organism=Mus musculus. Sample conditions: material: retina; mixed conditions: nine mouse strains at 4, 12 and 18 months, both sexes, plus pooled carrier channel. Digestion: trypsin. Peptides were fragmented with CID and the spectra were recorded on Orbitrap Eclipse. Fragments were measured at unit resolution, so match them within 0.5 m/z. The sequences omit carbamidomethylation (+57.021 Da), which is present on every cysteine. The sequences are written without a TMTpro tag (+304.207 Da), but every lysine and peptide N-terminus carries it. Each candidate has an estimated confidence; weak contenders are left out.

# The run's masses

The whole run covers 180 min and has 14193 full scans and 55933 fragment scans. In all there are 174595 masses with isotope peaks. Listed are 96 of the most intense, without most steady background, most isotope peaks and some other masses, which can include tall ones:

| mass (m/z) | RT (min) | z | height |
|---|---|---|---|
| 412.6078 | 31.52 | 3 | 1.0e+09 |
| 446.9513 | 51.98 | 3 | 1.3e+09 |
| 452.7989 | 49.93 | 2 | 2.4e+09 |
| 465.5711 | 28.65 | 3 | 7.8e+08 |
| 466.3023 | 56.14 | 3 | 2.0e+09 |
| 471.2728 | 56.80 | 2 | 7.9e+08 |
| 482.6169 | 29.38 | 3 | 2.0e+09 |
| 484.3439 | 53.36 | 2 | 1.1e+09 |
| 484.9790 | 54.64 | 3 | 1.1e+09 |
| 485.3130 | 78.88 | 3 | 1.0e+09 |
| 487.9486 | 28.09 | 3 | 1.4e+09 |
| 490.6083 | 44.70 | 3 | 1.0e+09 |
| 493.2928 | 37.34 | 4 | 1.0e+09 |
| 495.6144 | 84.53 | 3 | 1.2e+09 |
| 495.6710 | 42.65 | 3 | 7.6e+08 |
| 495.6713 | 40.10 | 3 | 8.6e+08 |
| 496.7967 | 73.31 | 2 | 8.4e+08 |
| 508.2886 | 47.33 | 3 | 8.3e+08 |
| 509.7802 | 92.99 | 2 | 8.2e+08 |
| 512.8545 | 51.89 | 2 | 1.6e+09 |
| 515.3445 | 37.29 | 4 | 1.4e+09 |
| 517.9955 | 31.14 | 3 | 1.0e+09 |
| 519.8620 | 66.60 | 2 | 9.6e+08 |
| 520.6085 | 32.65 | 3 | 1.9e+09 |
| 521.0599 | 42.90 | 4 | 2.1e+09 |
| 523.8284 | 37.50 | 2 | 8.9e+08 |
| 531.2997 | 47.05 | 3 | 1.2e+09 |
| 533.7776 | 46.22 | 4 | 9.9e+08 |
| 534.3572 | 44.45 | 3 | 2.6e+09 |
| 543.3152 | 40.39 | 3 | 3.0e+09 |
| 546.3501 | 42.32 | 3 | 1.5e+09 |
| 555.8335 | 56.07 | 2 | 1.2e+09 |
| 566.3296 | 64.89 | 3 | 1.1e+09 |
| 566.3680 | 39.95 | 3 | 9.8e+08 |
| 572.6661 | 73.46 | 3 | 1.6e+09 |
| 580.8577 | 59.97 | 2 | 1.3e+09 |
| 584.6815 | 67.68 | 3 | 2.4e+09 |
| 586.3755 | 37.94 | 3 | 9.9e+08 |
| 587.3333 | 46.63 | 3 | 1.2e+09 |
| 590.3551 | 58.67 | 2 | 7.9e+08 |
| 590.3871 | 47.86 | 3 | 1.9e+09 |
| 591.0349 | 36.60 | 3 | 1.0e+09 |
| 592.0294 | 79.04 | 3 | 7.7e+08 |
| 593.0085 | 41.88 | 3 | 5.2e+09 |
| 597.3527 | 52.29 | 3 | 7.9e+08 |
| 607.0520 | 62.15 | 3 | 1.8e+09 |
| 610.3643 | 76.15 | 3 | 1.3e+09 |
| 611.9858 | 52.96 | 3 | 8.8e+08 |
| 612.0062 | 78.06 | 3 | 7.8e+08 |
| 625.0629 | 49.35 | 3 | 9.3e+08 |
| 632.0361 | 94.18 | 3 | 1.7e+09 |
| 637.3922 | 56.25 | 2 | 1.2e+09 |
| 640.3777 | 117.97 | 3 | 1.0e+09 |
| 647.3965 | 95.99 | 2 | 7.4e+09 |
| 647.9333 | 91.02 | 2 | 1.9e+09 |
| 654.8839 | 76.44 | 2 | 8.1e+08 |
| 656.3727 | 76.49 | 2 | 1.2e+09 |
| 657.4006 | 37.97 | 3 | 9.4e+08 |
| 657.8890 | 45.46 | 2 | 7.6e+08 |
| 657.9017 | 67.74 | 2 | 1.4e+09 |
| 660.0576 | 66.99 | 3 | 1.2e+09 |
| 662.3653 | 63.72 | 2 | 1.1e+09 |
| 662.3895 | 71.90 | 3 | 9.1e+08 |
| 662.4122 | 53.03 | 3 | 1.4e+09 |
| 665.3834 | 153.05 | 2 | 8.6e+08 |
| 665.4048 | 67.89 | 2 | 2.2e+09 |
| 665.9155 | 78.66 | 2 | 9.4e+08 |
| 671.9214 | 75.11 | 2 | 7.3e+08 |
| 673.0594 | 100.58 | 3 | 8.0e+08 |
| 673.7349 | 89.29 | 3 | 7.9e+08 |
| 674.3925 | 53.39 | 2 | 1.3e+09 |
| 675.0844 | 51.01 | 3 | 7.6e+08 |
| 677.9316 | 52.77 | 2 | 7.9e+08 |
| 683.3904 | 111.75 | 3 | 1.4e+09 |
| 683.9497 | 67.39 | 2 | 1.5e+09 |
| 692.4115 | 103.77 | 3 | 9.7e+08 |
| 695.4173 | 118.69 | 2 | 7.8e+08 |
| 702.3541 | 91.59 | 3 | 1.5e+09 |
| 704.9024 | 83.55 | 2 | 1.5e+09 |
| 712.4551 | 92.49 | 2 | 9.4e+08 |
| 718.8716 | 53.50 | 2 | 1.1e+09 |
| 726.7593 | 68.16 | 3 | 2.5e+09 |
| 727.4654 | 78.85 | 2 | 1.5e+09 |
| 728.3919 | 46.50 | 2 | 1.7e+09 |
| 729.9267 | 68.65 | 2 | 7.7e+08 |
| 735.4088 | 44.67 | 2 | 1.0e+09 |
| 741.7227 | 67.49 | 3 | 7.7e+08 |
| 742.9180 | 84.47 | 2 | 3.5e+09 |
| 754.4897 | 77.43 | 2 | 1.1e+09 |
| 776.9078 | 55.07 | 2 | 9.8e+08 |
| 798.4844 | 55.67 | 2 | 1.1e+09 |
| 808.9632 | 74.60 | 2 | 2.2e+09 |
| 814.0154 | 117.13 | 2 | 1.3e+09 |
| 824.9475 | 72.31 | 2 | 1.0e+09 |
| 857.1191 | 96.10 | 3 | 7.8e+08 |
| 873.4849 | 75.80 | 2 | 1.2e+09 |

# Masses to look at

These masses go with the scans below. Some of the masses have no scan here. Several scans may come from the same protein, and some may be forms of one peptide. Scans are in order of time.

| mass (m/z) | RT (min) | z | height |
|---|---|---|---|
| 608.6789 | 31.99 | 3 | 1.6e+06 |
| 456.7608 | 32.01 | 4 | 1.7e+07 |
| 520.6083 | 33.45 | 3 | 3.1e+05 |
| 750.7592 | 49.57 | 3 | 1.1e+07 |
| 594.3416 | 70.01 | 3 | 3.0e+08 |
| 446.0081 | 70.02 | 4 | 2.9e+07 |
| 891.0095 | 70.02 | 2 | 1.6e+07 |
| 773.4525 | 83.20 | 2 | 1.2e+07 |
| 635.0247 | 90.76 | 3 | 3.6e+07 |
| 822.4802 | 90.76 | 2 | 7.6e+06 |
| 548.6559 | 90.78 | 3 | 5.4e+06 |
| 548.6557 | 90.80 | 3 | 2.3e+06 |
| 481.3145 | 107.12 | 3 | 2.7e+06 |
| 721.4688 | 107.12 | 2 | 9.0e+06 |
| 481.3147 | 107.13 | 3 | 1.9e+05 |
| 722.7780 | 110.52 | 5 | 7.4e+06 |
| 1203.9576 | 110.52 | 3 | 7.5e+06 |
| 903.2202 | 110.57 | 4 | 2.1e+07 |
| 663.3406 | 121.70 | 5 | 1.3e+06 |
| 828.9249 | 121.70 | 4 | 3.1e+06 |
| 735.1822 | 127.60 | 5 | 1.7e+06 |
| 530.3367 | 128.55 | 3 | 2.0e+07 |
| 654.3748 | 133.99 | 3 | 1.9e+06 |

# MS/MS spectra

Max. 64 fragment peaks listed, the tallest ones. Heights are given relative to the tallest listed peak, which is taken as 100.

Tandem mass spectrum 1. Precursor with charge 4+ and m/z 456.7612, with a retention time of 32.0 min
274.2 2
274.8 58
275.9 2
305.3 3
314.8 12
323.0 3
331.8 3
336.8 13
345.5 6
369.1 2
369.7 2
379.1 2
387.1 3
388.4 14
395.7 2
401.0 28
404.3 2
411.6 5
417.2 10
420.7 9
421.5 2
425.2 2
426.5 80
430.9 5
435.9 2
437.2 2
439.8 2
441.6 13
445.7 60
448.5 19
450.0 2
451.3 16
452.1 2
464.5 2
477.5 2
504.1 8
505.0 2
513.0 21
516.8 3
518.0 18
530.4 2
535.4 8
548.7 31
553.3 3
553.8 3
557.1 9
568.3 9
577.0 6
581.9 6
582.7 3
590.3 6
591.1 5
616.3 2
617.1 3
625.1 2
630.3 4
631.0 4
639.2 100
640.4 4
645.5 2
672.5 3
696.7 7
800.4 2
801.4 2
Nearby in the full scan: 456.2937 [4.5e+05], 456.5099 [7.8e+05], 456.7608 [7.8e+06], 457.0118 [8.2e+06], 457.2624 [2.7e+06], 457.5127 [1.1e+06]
Putative peptide: VMHQPHAGNPK
Estimated probability: 0.99
Source protein: Alpha-crystallin A chain (Cryaa, P24622)
Annotation:
274.8  y_2++
336.8  b_3++
388.4  b_8+++
401.0  b_4++
404.3  b_1
426.5  b_9+++
451.3  y_1
452.1  y_1 isotope
513.0  y_7++
518.0  b_6++
535.4  b_2
548.7  y_2
577.0  y_8++
581.9  b_8++
639.2  b_9++
672.5  b_3
800.4  b_4

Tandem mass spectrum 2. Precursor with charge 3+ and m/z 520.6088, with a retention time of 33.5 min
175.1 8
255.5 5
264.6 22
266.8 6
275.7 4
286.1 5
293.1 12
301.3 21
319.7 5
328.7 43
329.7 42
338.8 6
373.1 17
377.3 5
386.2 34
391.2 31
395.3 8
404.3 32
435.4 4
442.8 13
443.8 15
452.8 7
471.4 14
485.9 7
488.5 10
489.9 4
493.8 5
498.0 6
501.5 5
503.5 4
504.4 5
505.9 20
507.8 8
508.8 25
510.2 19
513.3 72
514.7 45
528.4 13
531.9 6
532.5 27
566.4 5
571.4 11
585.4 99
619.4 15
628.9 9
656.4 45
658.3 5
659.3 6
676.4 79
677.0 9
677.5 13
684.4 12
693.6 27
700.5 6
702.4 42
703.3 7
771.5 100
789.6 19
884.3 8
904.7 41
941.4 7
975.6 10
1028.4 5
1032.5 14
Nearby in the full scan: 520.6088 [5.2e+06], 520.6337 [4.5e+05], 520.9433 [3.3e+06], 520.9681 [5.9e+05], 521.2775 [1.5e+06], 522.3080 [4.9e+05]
Putative peptide: VQSGLDAGHSER
Estimated probability: 0.99
Source protein: Alpha-crystallin A chain (Cryaa, P24622)
Annotation:
175.1  y_1
328.7  y_6++
377.3  y_7-H2O++
386.2  y_7++
391.2  y_3
404.3  b_1
442.8  y_8++
443.8  b_6-H2O++
452.8  b_6++
471.4  y_9++
488.5  b_7++
504.4  a_2
505.9  y_10-H2O++
507.8  b_8-H2O++
528.4  y_4
532.5  b_2
585.4  y_5 or b_9++
619.4  b_3
628.9  b_10++
656.4  y_6
676.4  b_4
684.4  b_11-H2O++
693.6  b_11++
771.5  y_7
789.6  b_5
884.3  y_8
904.7  b_6
941.4  y_9
975.6  b_7
1028.4  y_10
1032.5  b_8

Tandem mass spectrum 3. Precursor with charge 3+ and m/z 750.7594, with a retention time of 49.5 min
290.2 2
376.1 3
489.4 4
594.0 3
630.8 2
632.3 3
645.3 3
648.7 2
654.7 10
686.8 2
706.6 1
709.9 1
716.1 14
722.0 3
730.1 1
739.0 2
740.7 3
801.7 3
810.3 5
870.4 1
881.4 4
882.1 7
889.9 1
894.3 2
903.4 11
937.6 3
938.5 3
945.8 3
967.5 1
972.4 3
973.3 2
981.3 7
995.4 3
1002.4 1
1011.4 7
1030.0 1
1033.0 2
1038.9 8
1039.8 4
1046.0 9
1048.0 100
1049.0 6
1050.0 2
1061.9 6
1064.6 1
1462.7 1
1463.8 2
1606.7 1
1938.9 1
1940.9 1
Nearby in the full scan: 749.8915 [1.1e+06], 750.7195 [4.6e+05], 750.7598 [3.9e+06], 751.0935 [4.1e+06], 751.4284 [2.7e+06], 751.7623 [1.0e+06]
Putative peptide: AIPVSREEKPSSAPSS
Estimated probability: 0.90
Source protein: Alpha-crystallin A chain (Cryaa, P24622)
Annotation:
290.2  y_3
376.1  b_1
489.4  b_2
594.0  b_8++
630.8  b_12+++
632.3  y_7
654.7  b_13+++
716.1  b_15+++
810.3  b_9++
881.4  y_14++
945.8  b_12++
981.3  b_13++
1064.6  y_8

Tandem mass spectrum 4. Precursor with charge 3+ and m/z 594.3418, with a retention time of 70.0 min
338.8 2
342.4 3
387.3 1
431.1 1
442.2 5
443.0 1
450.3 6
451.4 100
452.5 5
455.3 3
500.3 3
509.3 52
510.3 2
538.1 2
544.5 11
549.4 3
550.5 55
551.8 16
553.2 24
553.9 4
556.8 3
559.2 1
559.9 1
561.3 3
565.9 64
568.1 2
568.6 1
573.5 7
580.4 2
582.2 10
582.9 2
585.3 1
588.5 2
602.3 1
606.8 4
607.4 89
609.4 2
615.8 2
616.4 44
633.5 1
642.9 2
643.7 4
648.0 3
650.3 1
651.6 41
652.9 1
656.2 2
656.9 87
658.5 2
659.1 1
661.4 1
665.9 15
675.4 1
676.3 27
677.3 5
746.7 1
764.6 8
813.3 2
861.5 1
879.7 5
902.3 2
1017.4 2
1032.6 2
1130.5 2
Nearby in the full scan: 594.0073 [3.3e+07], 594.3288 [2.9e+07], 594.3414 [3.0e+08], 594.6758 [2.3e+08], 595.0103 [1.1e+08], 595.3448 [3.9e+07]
Putative peptide: HFSPEDLTVK
Estimated probability: 0.99
Source protein: Alpha-crystallin A chain (Cryaa, P24622)
Annotation:
338.8  b_3++
442.2  b_1
451.4  y_1
452.5  y_1 isotope
500.3  b_6-H2O++
509.3  b_6++
544.5  y_7-H2O++
550.5  y_2
553.2  y_7++
556.8  b_7-H2O++
565.9  b_7++
607.4  b_8-H2O++
616.4  b_8++
651.6  y_3
656.9  b_9-H2O++
665.9  b_9++
676.3  b_3
677.3  b_3 isotope
764.6  y_4
879.7  y_5

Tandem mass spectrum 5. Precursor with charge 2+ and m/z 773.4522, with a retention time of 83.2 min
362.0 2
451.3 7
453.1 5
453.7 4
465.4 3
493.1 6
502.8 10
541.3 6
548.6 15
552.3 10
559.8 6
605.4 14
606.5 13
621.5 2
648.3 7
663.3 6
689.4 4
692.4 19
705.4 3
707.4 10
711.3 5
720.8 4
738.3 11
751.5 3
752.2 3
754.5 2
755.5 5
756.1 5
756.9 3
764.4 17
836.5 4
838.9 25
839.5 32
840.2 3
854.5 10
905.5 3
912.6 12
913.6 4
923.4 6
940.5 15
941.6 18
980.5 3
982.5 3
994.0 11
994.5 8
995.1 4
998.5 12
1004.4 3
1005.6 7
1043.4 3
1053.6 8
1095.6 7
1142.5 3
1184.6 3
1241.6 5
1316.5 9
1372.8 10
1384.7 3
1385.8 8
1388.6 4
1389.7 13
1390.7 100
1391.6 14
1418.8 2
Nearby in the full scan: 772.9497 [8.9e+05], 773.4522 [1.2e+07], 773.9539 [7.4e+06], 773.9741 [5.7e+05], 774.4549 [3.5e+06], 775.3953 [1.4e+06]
Putative peptide: GMLTFSGPK
Estimated probability: 0.99
Source protein: Alpha-crystallin A chain (Cryaa, P24622)
Annotation:
451.3  y_1
465.4  a_2
548.6  y_2
605.4  y_3
689.4  b_4-H2O
692.4  y_4
707.4  b_4
764.4  precursor-H2O++
836.5  b_5-H2O
839.5  y_5
854.5  b_5
940.5  y_6
941.6  b_6
980.5  b_7-H2O
998.5  b_7
1053.6  y_7
1095.6  b_8
1184.6  y_8

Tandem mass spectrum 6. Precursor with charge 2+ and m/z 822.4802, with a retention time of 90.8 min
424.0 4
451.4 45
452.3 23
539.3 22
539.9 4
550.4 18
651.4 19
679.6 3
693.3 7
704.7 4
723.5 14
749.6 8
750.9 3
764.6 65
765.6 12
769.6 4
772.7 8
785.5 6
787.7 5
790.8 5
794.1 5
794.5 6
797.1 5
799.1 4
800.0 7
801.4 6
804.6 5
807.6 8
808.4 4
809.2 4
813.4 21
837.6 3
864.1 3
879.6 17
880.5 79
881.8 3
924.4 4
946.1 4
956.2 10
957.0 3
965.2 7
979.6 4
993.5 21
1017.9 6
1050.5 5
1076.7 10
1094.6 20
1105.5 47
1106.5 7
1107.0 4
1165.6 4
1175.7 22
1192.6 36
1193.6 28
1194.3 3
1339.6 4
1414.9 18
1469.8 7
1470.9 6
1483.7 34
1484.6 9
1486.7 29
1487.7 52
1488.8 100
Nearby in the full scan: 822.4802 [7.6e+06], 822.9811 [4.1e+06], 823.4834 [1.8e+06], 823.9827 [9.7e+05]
Compared with scan 4, the neutral mass is about 137.06 Da lighter. The peaks in common include that scan's y_1, y_2, y_3, y_4 and y_5. Shifted by that mass: that scan's b_3 to 539.3 (b_2 here).
Putative peptide: FSPEDLTVK
Estimated probability: 0.99
Source protein: Alpha-crystallin A chain (Cryaa, P24622)
Annotation:
451.4  y_1
452.3  b_1
539.3  b_2
550.4  y_2
651.4  y_3
764.6  y_4
765.6  y_4 isotope
813.4  precursor-H2O++
879.6  y_5
880.5  b_5
993.5  b_6
1094.6  b_7
1105.5  y_7
1106.5  y_7 isotope
1175.7  b_8-H2O or y_8-NH3
1192.6  y_8

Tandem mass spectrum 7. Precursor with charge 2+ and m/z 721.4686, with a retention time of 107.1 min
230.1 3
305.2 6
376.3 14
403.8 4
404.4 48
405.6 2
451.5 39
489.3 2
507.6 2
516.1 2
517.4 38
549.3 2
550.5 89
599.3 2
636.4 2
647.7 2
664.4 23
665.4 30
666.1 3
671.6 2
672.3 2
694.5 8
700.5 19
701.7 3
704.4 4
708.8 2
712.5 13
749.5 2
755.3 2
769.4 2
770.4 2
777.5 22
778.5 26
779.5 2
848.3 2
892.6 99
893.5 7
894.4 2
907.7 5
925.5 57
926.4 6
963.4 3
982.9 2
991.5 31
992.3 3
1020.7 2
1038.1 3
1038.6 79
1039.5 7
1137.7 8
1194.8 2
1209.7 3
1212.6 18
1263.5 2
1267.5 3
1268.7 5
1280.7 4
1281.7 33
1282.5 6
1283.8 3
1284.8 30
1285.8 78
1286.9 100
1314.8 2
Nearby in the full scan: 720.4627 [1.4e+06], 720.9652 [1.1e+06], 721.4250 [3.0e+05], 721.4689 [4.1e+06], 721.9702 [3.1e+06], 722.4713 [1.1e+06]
Putative peptide: VIFLDVK
Estimated probability: 0.99
Source protein: Alpha-crystallin A chain (Cryaa, P24622)
Annotation:
376.3  a_1
404.4  b_1
451.5  y_1
489.3  a_2
517.4  b_2
550.5  y_2
636.4  a_3
664.4  b_3
665.4  y_3
712.5  precursor-H2O++
777.5  b_4
778.5  y_4
779.5  y_4 isotope
892.6  b_5
893.5  b_5 isotope
907.7  y_5-H2O
925.5  y_5
926.4  y_5 isotope
991.5  b_6
992.3  b_6 isotope
1020.7  y_6-H2O
1038.6  y_6
1039.5  y_6 isotope

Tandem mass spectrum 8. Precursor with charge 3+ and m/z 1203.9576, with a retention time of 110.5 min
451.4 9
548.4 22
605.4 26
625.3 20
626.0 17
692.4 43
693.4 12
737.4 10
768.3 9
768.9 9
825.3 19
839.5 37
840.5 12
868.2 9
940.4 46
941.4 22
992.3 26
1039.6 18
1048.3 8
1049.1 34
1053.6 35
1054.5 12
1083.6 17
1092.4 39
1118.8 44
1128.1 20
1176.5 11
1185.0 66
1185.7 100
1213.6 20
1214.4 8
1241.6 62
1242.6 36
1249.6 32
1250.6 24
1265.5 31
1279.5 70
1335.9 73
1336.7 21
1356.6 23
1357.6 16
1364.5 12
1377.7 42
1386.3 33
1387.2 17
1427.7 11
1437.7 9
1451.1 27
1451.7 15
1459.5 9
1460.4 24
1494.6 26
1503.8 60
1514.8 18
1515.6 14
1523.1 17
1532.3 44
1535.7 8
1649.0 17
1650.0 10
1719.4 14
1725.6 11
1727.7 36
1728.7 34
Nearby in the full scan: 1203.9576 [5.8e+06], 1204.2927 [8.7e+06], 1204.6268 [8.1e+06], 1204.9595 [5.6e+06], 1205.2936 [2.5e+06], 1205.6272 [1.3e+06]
Against scan 5, this peptide measures about 2063.96 Da heavier. The peaks in common include that scan's y_1, y_2, y_3, y_4, y_5, y_6 and y_7.
Putative peptide: YRLPSNVDQSALSCSLSADGMLTFSGPK
Estimated probability: 0.99
Source protein: Alpha-crystallin A chain (Cryaa, P24622)
Annotation:
451.4  y_1
548.4  y_2
605.4  y_3
625.3  b_8++
692.4  y_4
693.4  y_4 isotope
737.4  b_3
768.9  b_11++
839.5  y_5
840.5  y_5 isotope
940.4  y_6
941.4  y_6 isotope
992.3  b_15++
1039.6  b_16-H2O++
1048.3  y_27+++ or b_16++
1053.6  y_7
1054.5  y_7 isotope
1092.4  b_17++
1128.1  b_18++
1176.5  b_19-NH3++ or b_19-H2O++
1185.0  b_19++
1213.6  b_20++
1241.6  y_9
1242.6  y_9 isotope
1249.6  b_8
1250.6  b_8 isotope
1279.5  b_21++
1335.9  b_22++
1356.6  y_10
1357.6  y_10 isotope
1377.7  b_9
1386.3  b_23++
1427.7  y_11
1459.5  b_24++
1514.8  y_12
1515.6  y_12 isotope
1535.7  b_11
1649.0  b_12
1650.0  b_12 isotope

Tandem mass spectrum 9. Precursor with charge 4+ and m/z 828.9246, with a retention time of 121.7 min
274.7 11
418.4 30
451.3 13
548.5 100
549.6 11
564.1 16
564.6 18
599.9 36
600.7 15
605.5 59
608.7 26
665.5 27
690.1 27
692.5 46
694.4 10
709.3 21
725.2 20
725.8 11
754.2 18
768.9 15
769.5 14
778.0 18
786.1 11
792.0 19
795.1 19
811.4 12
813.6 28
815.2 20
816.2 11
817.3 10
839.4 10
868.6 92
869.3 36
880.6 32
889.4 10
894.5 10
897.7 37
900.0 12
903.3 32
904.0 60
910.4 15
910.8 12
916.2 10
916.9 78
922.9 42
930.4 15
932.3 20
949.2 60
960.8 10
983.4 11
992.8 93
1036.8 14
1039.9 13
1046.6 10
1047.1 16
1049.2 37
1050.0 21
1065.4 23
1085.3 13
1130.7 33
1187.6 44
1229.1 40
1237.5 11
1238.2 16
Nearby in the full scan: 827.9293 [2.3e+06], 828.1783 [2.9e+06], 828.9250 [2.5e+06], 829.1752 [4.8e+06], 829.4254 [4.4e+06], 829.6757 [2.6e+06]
Compared with scan 8, this peptide measures about 297.18 Da lighter. Recurring here: scan 8's y_1, y_2, y_3, y_4 and y_5. Moved by the same mass, divided by the ion's charge: that scan's b_19++ to 1036.8 (b_17++ here), b_20++ to 1065.4 (b_18++ here), b_21++ to 1130.7 (b_19++ here).
Putative peptide: LPSNVDQSALSCSLSADGMLTFSGPK with a sodium ion in place of a proton (+21.982 Da); the site is not settled
Estimated probability: 0.90
Source protein: Alpha-crystallin A chain (Cryaa, P24622)
Annotation:
418.4  b_1
451.3  y_1
548.5  y_2
549.6  y_2 isotope
605.5  y_3
690.1  y_10++
692.5  y_4
768.9  y_12++
839.4  y_5
869.3  y_14++
889.4  b_14++
949.2  y_15++
992.8  y_16++
1036.8  b_17++
1049.2  y_17++
1065.4  b_18++
1130.7  b_19++

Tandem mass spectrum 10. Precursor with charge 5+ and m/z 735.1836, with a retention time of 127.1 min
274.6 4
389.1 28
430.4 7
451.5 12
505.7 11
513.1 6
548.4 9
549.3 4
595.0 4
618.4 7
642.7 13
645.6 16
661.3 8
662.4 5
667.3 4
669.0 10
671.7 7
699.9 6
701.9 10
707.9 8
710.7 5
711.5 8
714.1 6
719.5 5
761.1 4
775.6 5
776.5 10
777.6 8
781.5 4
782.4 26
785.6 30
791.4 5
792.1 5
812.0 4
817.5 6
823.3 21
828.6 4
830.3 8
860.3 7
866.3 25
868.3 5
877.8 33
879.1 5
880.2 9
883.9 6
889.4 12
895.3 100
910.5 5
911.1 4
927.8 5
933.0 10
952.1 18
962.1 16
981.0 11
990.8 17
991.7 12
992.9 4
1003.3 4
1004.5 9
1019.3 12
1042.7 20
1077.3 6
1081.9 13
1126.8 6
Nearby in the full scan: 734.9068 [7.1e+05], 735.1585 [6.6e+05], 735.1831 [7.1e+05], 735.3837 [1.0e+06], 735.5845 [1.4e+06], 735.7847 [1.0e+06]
Against scan 1, the neutral mass is about 1847.87 Da heavier. Recurring here: that scan's y_1, y_2 and y_7++.
Putative peptide: TVLDSGISELMTHMWFVMHQPHAGNPK
Estimated probability: 0.99
Source protein: Alpha-crystallin A chain (Cryaa, P24622)
Annotation:
451.5  y_1
505.7  b_2
513.1  y_7++
548.4  y_2
549.3  y_2 isotope
645.6  y_3-NH3 or y_9++
707.9  y_15+++
719.5  y_4
877.8  b_6
927.8  y_6
990.8  b_7
991.7  b_7 isotope
1019.3  y_24+++
1077.3  b_16++
1126.8  b_17++

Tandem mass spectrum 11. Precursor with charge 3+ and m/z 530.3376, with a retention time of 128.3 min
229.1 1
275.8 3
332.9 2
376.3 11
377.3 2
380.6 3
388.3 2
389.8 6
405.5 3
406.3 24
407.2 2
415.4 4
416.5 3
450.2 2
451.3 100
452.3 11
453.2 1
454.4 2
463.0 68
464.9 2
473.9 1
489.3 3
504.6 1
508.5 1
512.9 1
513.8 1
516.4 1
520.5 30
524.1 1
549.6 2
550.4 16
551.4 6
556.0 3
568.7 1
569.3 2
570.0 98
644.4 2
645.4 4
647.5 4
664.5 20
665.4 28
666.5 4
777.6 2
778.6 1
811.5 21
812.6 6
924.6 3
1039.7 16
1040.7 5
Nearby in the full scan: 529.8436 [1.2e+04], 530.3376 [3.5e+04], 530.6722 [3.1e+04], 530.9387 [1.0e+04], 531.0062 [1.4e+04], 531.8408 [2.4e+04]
Relative to scan 7, the neutral mass is about 147.07 Da heavier. The peaks in common include scan 7's y_1, y_2 and y_3. Shifted by that mass: that scan's b_2 to 664.5 (b_3 here), b_3 to 811.5 (b_4 here), b_4 to 924.6 (b_5 here), b_5 to 1039.7 (b_6 here).
Putative peptide: FVIFLDVK
Estimated probability: 0.99
Source protein: Alpha-crystallin A chain (Cryaa, P24622)
Annotation:
275.8  y_2++
389.8  y_4++
406.3  b_4++
451.3  y_1
463.0  b_5++
520.5  b_6++
550.4  y_2
569.3  y_7++
570.0  b_7++
664.5  b_3
665.4  y_3
666.5  y_3 isotope
811.5  b_4
812.6  b_4 isotope
924.6  b_5
1039.7  b_6
1040.7  b_6 isotope

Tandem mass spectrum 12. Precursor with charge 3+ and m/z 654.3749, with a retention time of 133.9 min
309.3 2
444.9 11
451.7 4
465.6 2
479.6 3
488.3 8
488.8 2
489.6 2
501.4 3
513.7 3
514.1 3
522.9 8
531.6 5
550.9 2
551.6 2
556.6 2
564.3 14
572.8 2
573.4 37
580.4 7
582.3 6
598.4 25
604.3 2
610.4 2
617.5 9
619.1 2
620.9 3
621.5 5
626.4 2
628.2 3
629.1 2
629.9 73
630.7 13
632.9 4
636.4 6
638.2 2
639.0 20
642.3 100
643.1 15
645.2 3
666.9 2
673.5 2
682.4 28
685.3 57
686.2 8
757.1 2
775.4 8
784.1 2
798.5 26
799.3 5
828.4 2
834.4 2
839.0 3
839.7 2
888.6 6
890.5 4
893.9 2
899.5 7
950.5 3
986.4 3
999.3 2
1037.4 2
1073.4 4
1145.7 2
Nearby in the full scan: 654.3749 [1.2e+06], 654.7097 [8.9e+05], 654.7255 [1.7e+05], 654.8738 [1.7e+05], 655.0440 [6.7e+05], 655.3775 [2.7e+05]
Putative peptide: LLPFLSSTISPYYR
Estimated probability: 0.99
Source protein: Alpha-crystallin A chain (Cryaa, P24622)
Annotation:
444.9  b_5++
488.3  b_6++
501.4  y_3
573.4  b_8-H2O++
580.4  y_4-H2O
598.4  y_4
610.4  b_3-H2O
629.9  b_9-H2O++
639.0  b_9++
682.4  b_10++
685.3  y_5
686.2  y_5 isotope
775.4  b_4
798.5  y_6
799.3  y_6 isotope
888.6  b_5
899.5  y_7
986.4  y_8

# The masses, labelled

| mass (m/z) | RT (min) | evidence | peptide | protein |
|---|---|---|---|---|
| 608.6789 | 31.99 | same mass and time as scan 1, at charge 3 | VMHQPHAGNPK | Cryaa |
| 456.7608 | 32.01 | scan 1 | VMHQPHAGNPK | Cryaa |
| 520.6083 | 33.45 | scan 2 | VQSGLDAGHSER | Cryaa |
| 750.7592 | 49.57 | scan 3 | AIPVSREEKPSSAPSS | Cryaa |
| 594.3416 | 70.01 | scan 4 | HFSPEDLTVK | Cryaa |
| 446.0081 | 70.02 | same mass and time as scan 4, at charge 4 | HFSPEDLTVK | Cryaa |
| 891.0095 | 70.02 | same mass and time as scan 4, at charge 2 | HFSPEDLTVK | Cryaa |
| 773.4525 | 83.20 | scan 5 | GMLTFSGPK | Cryaa |
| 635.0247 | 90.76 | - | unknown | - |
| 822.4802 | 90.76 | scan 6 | FSPEDLTVK | Cryaa |
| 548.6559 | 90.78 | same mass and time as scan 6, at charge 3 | FSPEDLTVK | Cryaa |
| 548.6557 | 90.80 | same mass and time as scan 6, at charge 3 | FSPEDLTVK | Cryaa |
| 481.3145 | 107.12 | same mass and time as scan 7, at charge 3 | VIFLDVK | Cryaa |
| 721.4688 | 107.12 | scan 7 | VIFLDVK | Cryaa |
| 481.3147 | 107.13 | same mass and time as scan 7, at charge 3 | VIFLDVK | Cryaa |
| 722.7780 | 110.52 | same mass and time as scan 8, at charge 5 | YRLPSNVDQSALSCSLSADGMLTFSGPK | Cryaa |
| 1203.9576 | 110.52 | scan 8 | YRLPSNVDQSALSCSLSADGMLTFSGPK | Cryaa |
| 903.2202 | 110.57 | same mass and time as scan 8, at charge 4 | YRLPSNVDQSALSCSLSADGMLTFSGPK | Cryaa |
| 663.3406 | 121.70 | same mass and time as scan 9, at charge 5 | LPSNVDQSALSCSLSADGMLTFSGPK, carrying a sodium ion in place of a proton (+21.982 Da) at an undetermined site | Cryaa |
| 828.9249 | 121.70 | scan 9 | LPSNVDQSALSCSLSADGMLTFSGPK with a sodium ion in place of a proton (+21.982 Da); the site is not settled | Cryaa |
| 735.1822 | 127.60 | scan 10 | TVLDSGISELMTHMWFVMHQPHAGNPK | Cryaa |
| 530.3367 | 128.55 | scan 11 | FVIFLDVK | Cryaa |
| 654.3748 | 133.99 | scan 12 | LLPFLSSTISPYYR | Cryaa |

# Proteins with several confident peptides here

- Scans 1, 2, 3, 4, 5, 6, 7, 8, 9, 10, 11 and 12: 12 peptides of Alpha-crystallin A chain (Cryaa, P24622). These scans cover residues 36-49, 55-81, 94-111 and 141-196 of its 196 residues.